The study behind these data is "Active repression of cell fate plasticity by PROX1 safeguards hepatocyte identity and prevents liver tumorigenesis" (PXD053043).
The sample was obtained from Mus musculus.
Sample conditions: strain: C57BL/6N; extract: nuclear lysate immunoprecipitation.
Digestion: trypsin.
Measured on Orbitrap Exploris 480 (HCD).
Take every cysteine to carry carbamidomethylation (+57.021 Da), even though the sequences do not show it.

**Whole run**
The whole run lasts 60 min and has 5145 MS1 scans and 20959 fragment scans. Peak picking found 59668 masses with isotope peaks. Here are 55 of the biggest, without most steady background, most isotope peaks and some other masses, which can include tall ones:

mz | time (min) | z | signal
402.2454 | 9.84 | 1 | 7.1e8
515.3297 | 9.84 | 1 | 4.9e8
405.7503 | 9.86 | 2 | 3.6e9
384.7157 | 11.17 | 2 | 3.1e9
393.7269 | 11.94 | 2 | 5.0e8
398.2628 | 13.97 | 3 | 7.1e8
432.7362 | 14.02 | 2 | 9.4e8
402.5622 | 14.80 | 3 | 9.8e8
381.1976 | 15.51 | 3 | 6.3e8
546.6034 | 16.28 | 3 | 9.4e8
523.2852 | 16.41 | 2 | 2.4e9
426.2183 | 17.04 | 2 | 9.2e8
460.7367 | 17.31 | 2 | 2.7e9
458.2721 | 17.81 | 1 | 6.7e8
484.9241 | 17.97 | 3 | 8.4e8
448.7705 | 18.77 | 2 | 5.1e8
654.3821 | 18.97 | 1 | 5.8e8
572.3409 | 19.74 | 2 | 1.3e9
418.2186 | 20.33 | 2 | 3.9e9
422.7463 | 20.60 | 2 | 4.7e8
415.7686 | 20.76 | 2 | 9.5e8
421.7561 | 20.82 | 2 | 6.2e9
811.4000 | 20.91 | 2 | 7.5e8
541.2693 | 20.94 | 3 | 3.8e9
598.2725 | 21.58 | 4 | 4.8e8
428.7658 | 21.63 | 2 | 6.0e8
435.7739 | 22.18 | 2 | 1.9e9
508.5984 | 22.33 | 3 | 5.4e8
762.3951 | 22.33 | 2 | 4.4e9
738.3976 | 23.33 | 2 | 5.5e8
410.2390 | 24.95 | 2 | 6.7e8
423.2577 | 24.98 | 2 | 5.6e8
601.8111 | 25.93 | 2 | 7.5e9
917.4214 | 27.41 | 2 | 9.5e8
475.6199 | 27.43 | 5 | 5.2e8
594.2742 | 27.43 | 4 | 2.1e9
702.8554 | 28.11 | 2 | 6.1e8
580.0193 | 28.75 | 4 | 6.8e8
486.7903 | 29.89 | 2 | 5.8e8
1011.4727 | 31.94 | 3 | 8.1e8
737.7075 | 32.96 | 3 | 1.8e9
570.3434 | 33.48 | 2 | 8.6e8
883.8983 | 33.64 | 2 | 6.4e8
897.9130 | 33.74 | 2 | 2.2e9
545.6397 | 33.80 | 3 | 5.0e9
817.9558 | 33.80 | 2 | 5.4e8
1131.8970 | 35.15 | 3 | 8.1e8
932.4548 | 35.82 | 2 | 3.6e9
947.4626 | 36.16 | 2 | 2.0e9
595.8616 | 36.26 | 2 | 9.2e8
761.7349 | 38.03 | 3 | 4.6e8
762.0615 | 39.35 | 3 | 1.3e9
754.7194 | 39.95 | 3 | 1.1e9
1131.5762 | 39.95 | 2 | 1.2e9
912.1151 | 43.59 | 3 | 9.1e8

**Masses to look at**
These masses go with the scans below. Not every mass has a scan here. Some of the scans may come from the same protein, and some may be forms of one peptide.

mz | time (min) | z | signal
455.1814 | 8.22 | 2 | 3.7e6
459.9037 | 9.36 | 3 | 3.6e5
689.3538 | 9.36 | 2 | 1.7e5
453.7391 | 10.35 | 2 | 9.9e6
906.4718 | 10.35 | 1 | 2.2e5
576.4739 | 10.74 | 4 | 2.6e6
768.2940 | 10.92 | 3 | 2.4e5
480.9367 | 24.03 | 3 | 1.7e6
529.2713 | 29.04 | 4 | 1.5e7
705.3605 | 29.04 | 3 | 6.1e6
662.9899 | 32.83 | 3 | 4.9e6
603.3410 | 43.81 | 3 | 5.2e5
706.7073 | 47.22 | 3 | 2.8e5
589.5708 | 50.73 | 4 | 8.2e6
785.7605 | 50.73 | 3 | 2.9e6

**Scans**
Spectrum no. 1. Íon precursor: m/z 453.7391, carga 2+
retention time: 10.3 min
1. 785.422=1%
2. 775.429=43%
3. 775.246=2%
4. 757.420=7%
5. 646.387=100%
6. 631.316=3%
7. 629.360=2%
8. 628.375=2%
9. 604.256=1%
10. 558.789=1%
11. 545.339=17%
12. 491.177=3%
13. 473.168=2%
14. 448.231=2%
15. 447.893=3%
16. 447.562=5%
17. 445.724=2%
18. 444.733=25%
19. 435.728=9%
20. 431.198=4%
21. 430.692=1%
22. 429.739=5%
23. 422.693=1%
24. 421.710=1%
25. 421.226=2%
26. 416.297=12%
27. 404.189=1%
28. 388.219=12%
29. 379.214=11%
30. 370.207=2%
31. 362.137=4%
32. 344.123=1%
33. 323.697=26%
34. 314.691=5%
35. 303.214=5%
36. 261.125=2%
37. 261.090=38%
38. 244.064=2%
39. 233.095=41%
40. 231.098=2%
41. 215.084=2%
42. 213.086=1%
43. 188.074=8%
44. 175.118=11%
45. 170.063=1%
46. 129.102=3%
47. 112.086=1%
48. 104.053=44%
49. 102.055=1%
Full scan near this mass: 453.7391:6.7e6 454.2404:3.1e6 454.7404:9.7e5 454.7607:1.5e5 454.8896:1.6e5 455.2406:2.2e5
Ion assignments: imm. E 102.055 | imm. M 104.053 | imm. R-NH3 112.086 | y1 175.118 | internal ET-H2O 213.086 | internal ET 231.098 | a2 233.095 | b2 261.090 | y2 303.214 | y5-H2O++ 314.691 | y5++ 323.697 | b3-H2O 344.123 | b3 362.137 | y6-H2O++ 379.214 | y6++ 388.219 | y3 416.297 | prec-H2O++ 444.733 | b4-H2O 473.168 | b4 491.177 | y4 545.339 | y5-H2O 628.375 | y5-NH3 629.360 | y5 646.387 | y6-H2O 757.420 | y6 775.429
Call: METEIKR
Estimated confidence: 99%
Could also be: none close
From: Protein LLP homolog (Llph, Q9D945)

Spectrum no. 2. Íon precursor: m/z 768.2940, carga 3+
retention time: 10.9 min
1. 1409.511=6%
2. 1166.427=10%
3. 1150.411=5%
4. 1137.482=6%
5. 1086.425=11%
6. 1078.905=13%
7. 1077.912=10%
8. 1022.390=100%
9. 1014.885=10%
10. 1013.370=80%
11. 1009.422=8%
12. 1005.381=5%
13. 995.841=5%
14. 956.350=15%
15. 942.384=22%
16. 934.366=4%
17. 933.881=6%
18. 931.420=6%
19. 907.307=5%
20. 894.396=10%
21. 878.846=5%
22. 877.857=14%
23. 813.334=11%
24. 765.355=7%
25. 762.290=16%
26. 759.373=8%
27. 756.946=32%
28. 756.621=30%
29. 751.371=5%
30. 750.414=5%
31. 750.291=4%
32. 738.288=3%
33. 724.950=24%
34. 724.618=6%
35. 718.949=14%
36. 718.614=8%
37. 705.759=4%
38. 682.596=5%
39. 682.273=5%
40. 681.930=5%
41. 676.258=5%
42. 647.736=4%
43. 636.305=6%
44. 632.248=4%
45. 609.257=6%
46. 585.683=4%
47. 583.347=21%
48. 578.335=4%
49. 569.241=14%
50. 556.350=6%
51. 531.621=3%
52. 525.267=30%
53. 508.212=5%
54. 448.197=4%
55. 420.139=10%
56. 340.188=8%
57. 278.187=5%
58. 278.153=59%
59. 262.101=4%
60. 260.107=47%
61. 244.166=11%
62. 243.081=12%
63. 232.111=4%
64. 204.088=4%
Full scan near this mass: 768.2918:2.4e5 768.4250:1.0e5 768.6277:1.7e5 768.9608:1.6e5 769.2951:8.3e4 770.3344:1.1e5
Ion assignments: a2 232.111 | b2-NH3 243.081 | b2 260.107 | y2 278.153 | b3 420.139 | y4 508.212 | y10++ 569.241 | y5 636.305 | b11++ 647.736 | y17+++ 681.930 | y18+++ 724.618 | prec-H2O+++ 762.290 | y6 765.355 | y14++ 813.334 | y15++ 877.857 | y7 894.396 | y16-NH3++ 933.881 | y16++ 942.384 | y8 1009.422 | b17++ 1013.370 | y17++ 1022.390 | y18-NH3++ 1077.912 | b18++ 1078.905 | y18++ 1086.425 | y10 1137.482 | b9 1166.427 | b12 1409.511
Call: MQCEEGRCDGADEEKDDMK
Estimated confidence: 99%
Could also be: none close
From: Protein LLP homolog (Llph, Q9D945)

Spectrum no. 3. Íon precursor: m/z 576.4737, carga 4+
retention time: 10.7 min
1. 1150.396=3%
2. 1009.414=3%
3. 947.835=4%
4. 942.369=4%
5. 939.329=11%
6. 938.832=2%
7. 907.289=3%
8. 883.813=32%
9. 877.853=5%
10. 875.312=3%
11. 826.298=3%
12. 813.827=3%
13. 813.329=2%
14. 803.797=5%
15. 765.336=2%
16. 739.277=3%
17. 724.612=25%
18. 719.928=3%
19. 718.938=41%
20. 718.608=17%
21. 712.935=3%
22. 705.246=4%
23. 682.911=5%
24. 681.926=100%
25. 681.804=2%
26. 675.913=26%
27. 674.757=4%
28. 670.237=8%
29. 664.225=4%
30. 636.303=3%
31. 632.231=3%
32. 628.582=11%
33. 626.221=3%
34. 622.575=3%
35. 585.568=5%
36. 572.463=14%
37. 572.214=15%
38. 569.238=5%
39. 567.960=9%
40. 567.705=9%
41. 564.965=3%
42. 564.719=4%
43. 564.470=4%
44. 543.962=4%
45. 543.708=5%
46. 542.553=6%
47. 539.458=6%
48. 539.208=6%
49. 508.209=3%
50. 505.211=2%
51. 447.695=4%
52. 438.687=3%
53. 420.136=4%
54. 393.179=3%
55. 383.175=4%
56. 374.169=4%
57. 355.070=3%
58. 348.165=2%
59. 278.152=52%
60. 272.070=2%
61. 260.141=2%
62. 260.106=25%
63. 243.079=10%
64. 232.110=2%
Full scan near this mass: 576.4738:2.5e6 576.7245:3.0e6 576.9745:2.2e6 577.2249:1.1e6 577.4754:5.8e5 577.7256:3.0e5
Same neutral mass as scan 2, in a different charge state and at about the same time. The peaks in common include scan 2's y5, y8, y10++, y14++, y15++, y16++, y17+++ and y18+++.
Ion assignments: a2 232.110 | b2-NH3 243.079 | b2 260.106 | y2-H2O 260.141 | y2 278.152 | y6-H2O++ 374.169 | y6++ 383.175 | y3 393.179 | b3 420.136 | y7-H2O++ 438.687 | y7++ 447.695 | y8++ 505.211 | y4 508.209 | y14+++ 542.553 | y18++++ 543.708 | y18++++ 13C 543.962 | y10++ 569.238 | prec-NH3++++ 572.214 | prec-NH3++++ 13C 572.463 | y15+++ 585.568 | y16+++ 628.582 | y5 636.303 | b17+++ 675.913 | y17+++ 681.926 | b12++ 705.246 | y18+++ 724.612 | y6 765.336 | y14++ 813.329 | y14++ 13C 813.827 | y15++ 877.853 | y16++ 942.369 | y8 1009.414
Call: MQCEEGRCDGADEEKDDMK
Estimated confidence: 99%
Could also be: none close
From: Protein LLP homolog (Llph, Q9D945)

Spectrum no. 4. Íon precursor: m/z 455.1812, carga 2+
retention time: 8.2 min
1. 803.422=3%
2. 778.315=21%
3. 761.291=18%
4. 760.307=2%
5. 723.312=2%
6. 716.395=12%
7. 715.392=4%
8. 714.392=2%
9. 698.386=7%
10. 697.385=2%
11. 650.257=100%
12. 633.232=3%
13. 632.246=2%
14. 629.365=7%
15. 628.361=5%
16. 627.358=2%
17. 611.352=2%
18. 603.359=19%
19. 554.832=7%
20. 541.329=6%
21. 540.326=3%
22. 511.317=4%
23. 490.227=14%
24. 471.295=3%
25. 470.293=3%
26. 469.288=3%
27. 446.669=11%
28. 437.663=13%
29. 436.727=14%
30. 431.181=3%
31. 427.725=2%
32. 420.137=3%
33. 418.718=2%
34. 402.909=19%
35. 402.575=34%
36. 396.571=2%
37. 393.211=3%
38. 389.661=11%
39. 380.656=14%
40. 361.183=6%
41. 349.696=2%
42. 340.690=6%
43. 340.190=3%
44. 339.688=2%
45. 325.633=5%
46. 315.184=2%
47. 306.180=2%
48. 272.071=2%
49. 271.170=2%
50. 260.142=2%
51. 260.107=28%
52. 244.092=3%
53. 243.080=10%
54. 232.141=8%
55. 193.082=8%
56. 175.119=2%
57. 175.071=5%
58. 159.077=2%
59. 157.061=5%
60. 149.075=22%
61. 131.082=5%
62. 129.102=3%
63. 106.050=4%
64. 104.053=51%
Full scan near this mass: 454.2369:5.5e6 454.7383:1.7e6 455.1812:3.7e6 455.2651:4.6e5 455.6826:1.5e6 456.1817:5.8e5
Relative to scan 2, this peptide measures about 1393.51 Da lighter. Shared peaks include scan 2's b2 and b3. Shifted by that mass, divided by the ion's charge: scan 2's y17++ to 325.633 (y5++ here), y18++ to 389.661 (y6++ here).
Ion assignments: imm. M 104.053 | y1 175.119 | y2 232.141 | b2-NH3 243.080 | b2 260.107 | y5++ 325.633 | y3 361.183 | y6-H2O++ 380.656 | y6++ 389.661 | b3 420.137 | prec-NH3++ 446.669 | y4 490.227 | y5-H2O 632.246 | y5-NH3 633.232 | y5 650.257 | y6-H2O 760.307 | y6-NH3 761.291 | y6 778.315
Call: MQCEEGR
Estimated confidence: 99%
Could also be: none close
From: Protein LLP homolog (Llph, Q9D945)
Looks chimeric with: RAAVAASSSS, 2+, precursor 453.74. Ions: y1 106.050 | y2 193.082 | b5 469.288 | b6 540.326 | b7 627.358 | b8 714.392

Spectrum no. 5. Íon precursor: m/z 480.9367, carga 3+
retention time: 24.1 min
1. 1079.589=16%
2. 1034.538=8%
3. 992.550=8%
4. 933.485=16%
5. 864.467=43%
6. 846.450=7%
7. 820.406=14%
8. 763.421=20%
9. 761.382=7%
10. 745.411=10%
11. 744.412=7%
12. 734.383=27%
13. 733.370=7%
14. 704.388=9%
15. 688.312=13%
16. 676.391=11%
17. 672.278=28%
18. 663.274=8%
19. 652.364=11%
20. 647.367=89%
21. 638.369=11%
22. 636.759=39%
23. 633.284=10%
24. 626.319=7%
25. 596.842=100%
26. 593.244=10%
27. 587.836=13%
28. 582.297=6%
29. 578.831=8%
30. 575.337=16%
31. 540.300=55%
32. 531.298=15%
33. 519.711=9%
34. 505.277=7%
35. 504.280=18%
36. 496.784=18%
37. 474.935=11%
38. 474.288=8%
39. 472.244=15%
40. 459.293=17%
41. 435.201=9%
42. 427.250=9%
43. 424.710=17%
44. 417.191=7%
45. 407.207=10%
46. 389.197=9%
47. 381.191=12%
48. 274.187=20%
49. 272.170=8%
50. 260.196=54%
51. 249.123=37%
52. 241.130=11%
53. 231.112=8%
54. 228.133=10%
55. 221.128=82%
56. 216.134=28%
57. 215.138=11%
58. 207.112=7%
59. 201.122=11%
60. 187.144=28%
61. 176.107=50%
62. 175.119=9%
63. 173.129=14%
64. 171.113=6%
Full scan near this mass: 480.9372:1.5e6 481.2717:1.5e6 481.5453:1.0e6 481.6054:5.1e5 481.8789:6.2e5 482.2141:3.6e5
Ion assignments: internal IS-CO 173.129 | internal TI-CO 187.144 | internal IS 201.122 | internal TI 215.138 | internal SK 216.134 | a2 221.128 | b2-H2O 231.112 | b2 249.123 | y2 260.196 | y4 474.288 | prec-H2O+++ 474.935 | y9++ 496.784 | y10-H2O++ 531.298 | y10++ 540.300 | y5 575.337 | b11-H2O++ 582.297 | y11-H2O++ 587.836 | y11++ 596.842 | y12-H2O++ 638.369 | y12++ 647.367 | y6 676.391 | y7-H2O 745.411 | y7 763.421 | y8-H2O 846.450 | y8 864.467 | y9 992.550 | y10 1079.589
Call: FTISKTSTTVDLK
Estimated confidence: 99%
Could also be: none close

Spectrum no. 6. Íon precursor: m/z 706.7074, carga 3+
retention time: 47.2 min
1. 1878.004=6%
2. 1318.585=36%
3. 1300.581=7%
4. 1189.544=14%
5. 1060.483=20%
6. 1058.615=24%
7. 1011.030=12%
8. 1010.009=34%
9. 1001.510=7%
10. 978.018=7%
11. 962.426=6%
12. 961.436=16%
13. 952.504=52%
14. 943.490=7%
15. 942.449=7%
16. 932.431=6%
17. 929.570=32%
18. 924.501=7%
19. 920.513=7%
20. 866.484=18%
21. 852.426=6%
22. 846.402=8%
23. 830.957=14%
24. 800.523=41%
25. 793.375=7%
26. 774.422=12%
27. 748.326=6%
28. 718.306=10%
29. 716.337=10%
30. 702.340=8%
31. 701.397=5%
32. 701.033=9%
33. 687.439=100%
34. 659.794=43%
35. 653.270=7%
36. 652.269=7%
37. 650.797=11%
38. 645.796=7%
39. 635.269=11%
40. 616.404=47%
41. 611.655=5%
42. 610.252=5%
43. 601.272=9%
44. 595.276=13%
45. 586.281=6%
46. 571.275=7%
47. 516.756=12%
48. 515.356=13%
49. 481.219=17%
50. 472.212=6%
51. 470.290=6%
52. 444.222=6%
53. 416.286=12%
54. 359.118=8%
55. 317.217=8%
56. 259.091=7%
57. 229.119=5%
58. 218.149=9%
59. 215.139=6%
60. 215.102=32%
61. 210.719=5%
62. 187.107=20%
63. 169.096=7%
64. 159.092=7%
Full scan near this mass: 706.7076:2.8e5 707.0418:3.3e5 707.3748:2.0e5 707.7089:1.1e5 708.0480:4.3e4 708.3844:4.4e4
Ion assignments: a2 187.107 | b2 215.102 | y2 218.149 | internal VE 229.119 | internal EE 259.091 | y3 317.217 | internal DGDA 359.118 | y4 416.286 | b9-H2O++ 472.212 | b9++ 481.219 | y5 515.356 | b6 571.275 | b11++ 595.276 | y6 616.404 | b12-H2O++ 650.797 | b12++ 659.794 | y7 687.439 | prec-NH3+++ 701.033 | b13++ 716.337 | b7 718.306 | y14++ 774.422 | b15-H2O++ 793.375 | y8 800.523 | y15++ 830.957 | b8 846.402 | y16++ 866.484 | y18-CH4SO++ 920.513 | y9 929.570 | y18-H2O++ 943.490 | y18++ 952.504 | b9 961.436 | y19-CH4SO++ 978.018 | y19-NH3++ 1001.510 | y19++ 1010.009 | y10 1058.615 | b10 1060.483 | b11 1189.544 | b12-H2O 1300.581 | b12 1318.585
Call: VDGDALM(+15.99)KDVEEIATVVVAK
Estimated confidence: 99%
Could also be: none close
From: Protein LLP homolog (Llph, Q9D945)

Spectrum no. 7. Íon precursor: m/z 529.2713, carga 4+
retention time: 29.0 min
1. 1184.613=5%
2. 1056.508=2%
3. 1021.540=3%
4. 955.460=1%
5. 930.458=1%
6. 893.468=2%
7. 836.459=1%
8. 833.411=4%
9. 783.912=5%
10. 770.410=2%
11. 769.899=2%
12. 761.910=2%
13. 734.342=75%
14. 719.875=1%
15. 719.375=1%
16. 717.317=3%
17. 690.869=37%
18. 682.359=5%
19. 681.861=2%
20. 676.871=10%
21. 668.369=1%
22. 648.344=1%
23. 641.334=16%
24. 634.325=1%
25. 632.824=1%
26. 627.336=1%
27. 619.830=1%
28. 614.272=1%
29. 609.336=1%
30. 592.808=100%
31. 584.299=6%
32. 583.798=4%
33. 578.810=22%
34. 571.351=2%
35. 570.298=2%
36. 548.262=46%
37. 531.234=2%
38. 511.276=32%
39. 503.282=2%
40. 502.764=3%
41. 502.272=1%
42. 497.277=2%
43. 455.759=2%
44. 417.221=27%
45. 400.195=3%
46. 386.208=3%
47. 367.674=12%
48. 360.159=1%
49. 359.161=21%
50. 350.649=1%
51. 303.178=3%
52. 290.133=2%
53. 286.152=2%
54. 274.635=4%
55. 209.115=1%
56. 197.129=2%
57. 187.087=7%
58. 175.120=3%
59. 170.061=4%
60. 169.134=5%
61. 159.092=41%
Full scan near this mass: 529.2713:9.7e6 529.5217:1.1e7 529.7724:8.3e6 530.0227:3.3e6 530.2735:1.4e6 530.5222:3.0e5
Ion assignments: imm. W 159.092 | internal PV-CO 169.134 | y1 175.120 | internal PV 197.129 | y3++ 209.115 | y4++ 274.635 | y2-NH3 286.152 | y2 303.178 | y5-NH3++ 359.161 | y5++ 367.674 | y3-NH3 400.195 | y3 417.221 | b9-H2O++ 502.272 | b9-NH3++ 502.764 | b9++ 511.276 | y4-NH3 531.234 | y4 548.262 | b5 571.351 | b10-H2O++ 583.798 | b10-NH3++ 584.299 | b10++ 592.808 | b11-NH3++ 632.824 | b11++ 641.334 | b12-H2O++ 681.861 | b12-NH3++ 682.359 | b12++ 690.869 | y5-NH3 717.317 | y5 734.342 | b13++ 783.912 | y6 833.411 | b7 836.459 | y7 930.458 | b9 1021.540 | b10 1184.613
Call: KTLLDQHGQYPVWMNQR
Estimated confidence: 99%
Could also be: none close
From: Protein LLP homolog (Llph, Q9D945)

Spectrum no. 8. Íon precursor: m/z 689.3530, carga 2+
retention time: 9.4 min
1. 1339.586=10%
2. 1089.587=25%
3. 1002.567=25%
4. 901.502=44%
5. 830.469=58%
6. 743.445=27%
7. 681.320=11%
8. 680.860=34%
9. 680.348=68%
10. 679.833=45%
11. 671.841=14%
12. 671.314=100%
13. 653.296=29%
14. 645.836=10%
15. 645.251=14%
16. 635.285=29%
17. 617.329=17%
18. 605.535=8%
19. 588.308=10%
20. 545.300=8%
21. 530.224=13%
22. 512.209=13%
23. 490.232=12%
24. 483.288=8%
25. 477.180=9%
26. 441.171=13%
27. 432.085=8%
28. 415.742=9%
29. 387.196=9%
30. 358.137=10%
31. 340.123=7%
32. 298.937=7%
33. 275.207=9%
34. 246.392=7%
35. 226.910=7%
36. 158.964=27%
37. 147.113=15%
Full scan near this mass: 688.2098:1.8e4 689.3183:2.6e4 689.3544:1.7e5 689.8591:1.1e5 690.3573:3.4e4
Ion assignments: y1 147.113 | y2 275.207 | b5-H2O 358.137 | y9++ 415.742 | b7-H2O 530.224 | y12++ 545.300 | y14++ 617.329 | y15++ 645.836 | prec-H2O++ 680.348 | y8 743.445 | y9 830.469 | y10 901.502 | y11 1002.567 | y12 1089.587
Call: SGGSSTASGGPGSLKK
Estimated confidence: 99%
Could also be: none close
From: Splicing factor, arginine/serine-rich 19 (Scaf1, Q5U4C3)

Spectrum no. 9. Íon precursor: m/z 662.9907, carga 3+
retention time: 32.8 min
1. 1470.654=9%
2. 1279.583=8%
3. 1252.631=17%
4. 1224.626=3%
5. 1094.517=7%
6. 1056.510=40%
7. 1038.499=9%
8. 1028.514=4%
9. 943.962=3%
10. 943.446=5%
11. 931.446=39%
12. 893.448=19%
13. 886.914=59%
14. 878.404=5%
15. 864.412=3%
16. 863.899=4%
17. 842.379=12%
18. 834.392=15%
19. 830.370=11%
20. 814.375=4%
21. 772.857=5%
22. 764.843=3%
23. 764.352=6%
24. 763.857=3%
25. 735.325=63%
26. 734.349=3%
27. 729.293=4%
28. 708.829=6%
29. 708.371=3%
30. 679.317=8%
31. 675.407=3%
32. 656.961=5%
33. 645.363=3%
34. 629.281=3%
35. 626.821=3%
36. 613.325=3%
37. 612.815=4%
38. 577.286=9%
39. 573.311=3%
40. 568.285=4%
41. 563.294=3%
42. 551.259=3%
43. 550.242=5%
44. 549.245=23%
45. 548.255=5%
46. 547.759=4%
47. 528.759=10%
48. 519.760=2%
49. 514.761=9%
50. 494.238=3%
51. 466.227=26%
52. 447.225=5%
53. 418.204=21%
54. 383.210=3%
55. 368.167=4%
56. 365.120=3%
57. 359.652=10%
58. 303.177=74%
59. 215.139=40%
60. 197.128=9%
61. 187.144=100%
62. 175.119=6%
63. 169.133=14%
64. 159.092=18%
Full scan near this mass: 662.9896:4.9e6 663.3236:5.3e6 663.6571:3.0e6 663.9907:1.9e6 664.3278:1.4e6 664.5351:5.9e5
Ion assignments: imm. W 159.092 | y1 175.119 | a2 187.144 | b2-H2O 197.128 | b2 215.139 | y2 303.177 | y5-NH3++ 359.652 | y5++ 368.167 | internal PVW 383.210 | y3 418.204 | b8++ 447.225 | y7++ 466.227 | internal LDQH 494.238 | b9++ 528.759 | y8++ 547.759 | y4 549.245 | b10-H2O++ 568.285 | b10++ 577.286 | b11++ 626.821 | b6 708.371 | y11++ 708.829 | y5 735.325 | y12++ 772.857 | y13++ 830.370 | y6 834.392 | y14-NH3++ 878.404 | y14++ 886.914 | b8 893.448 | y7 931.446 | y15++ 943.446 | a9 1028.514 | b9-H2O 1038.499 | b9 1056.510 | y8 1094.517 | b11 1252.631 | y10 1279.583
Call: TLLDQHGQYPVWMN(+0.98)QR
Estimated confidence: 99%
Could also be: none close
From: Protein LLP homolog (Llph, Q9D945)

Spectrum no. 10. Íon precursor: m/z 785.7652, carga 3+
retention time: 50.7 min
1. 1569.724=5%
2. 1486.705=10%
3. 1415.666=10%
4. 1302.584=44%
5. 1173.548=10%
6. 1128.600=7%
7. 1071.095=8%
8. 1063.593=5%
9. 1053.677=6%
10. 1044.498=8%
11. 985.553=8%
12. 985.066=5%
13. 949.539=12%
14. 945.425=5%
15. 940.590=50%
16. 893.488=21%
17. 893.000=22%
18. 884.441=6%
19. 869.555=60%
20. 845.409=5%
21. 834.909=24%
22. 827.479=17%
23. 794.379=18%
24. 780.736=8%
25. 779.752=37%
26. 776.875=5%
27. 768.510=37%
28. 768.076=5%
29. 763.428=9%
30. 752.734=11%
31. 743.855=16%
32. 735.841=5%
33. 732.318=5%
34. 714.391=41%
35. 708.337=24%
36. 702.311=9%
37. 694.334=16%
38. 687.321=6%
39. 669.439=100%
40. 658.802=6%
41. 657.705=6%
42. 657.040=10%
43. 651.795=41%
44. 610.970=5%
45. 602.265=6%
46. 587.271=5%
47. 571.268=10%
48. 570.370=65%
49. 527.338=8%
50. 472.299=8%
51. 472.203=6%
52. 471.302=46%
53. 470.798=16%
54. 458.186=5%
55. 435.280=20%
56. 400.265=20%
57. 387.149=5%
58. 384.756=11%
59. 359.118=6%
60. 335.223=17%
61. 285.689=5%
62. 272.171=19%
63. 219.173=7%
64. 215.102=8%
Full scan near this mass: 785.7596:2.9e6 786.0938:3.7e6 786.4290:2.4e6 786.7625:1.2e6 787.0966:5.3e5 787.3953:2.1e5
Relative to scan 6, the neutral mass is about 237.17 Da heavier. The peaks in common include scan 6's b2 and b6. Moved by the same mass, divided by the ion's charge: that scan's y14++ to 893.000 (y16++ here), y15++ to 949.539 (y17++ here), y16++ to 985.066 (y18++ here), y19++ to 1128.600 (y21++ here).
Ion assignments: b2 215.102 | y2 272.171 | y5++ 285.689 | y6++ 335.223 | internal DGDA 359.118 | y7++ 384.756 | b4 387.149 | y3 400.265 | y8++ 435.280 | b5 458.186 | y9++ 470.798 | y4 471.302 | y10++ 527.338 | y5 570.370 | b6 571.268 | b11++ 587.271 | b12++ 651.795 | y6 669.439 | b7 702.311 | b13++ 708.337 | y20+++ 714.391 | b14++ 743.855 | y21+++ 752.734 | y14++ 763.428 | y7 768.510 | prec-H2O+++ 779.752 | b15++ 794.379 | y15++ 827.479 | b16-H2O++ 834.909 | y8 869.555 | b17-H2O++ 884.441 | y16++ 893.000 | y9 940.590 | b9 945.425 | y17++ 949.539 | y18++ 985.066 | b10 1044.498 | y10 1053.677 | y21++ 1128.600 | b11 1173.548 | b12 1302.584 | b13 1415.666 | b14 1486.705
Call: VDGDALMKDVEEIATVVVAKPR
Estimated confidence: 90%
Could also be: none close
From: Protein LLP homolog (Llph, Q9D945)

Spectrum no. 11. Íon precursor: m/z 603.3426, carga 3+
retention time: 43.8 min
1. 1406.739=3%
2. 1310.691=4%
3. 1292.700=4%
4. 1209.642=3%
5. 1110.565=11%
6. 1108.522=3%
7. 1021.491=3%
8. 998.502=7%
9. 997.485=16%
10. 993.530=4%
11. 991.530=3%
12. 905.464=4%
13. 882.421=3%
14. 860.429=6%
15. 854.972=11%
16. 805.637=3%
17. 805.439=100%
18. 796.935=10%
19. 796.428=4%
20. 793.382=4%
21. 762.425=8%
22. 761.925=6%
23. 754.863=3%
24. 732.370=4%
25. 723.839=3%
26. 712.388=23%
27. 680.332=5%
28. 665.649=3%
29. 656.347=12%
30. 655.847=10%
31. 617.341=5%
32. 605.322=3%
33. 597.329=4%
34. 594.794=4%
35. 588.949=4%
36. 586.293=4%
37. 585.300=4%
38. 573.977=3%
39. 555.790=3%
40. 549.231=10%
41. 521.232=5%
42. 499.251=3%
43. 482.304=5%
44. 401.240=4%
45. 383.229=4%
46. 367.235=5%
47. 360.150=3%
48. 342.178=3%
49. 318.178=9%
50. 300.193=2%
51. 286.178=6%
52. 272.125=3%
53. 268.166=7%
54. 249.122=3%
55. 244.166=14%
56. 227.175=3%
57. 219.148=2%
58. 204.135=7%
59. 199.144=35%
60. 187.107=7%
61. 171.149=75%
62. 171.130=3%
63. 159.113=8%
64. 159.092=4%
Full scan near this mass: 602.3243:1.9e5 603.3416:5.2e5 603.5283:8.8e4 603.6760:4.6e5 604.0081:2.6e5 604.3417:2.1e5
Ion assignments: imm. W 159.092 | a2 171.149 | y2-NH3 187.107 | b2 199.144 | y2 204.135 | b3-H2O 268.166 | b3 286.178 | internal SVL 300.193 | y3 318.178 | b4-H2O 367.235 | internal SVLT 401.240 | y8++ 499.251 | y9++ 555.790 | y10++ 605.322 | y5 617.341 | y11++ 655.847 | y11++ 13C 656.347 | y12++ 712.388 | y6 732.370 | y13++ 761.925 | y13++ 13C 762.425 | y14-H2O++ 796.428 | y14-NH3++ 796.935 | y14++ 805.439 | y15++ 854.972 | y7 860.429 | y8 997.485 | y9 1110.565 | y10 1209.642 | y11 1310.691 | y12-NH3 1406.739
Call: VVSVLTVLHQDWLNGK
Estimated confidence: 99%
Could also be: none close
From: Anti-dectin-1 15E2 heavy chain (A0A097PUH2)

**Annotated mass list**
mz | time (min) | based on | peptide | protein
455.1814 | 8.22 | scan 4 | MQCEEGR | Llph
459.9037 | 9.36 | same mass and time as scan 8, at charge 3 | SGGSSTASGGPGSLKK | Scaf1
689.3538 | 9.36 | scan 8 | SGGSSTASGGPGSLKK | Scaf1
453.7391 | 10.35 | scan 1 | METEIKR | Llph
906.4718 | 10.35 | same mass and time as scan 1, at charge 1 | METEIKR | Llph
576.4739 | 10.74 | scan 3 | MQCEEGRCDGADEEKDDMK | Llph
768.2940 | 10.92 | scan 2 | MQCEEGRCDGADEEKDDMK | Llph
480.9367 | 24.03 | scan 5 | FTISKTSTTVDLK | -
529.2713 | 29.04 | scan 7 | KTLLDQHGQYPVWMNQR | Llph
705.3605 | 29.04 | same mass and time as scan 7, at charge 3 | KTLLDQHGQYPVWMNQR | Llph
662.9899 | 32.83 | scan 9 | TLLDQHGQYPVWMN(+0.98)QR | Llph
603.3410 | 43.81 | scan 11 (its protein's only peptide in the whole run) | VVSVLTVLHQDWLNGK | Anti-dectin-1 15E2 heavy chain (A0A097PUH2) (rests on one peptide)
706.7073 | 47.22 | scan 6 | VDGDALM(+15.99)KDVEEIATVVVAK | Llph
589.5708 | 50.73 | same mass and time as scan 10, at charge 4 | VDGDALMKDVEEIATVVVAKPR | Llph
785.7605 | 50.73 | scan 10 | VDGDALMKDVEEIATVVVAKPR | Llph

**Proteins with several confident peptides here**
- Scans 1, 2, 3, 4, 6, 7, 9 and 10: 7 peptides of Protein LLP homolog (Llph, Q9D945). These scans cover residues 35-56, 60-85 and 88-104 of its 130 residues.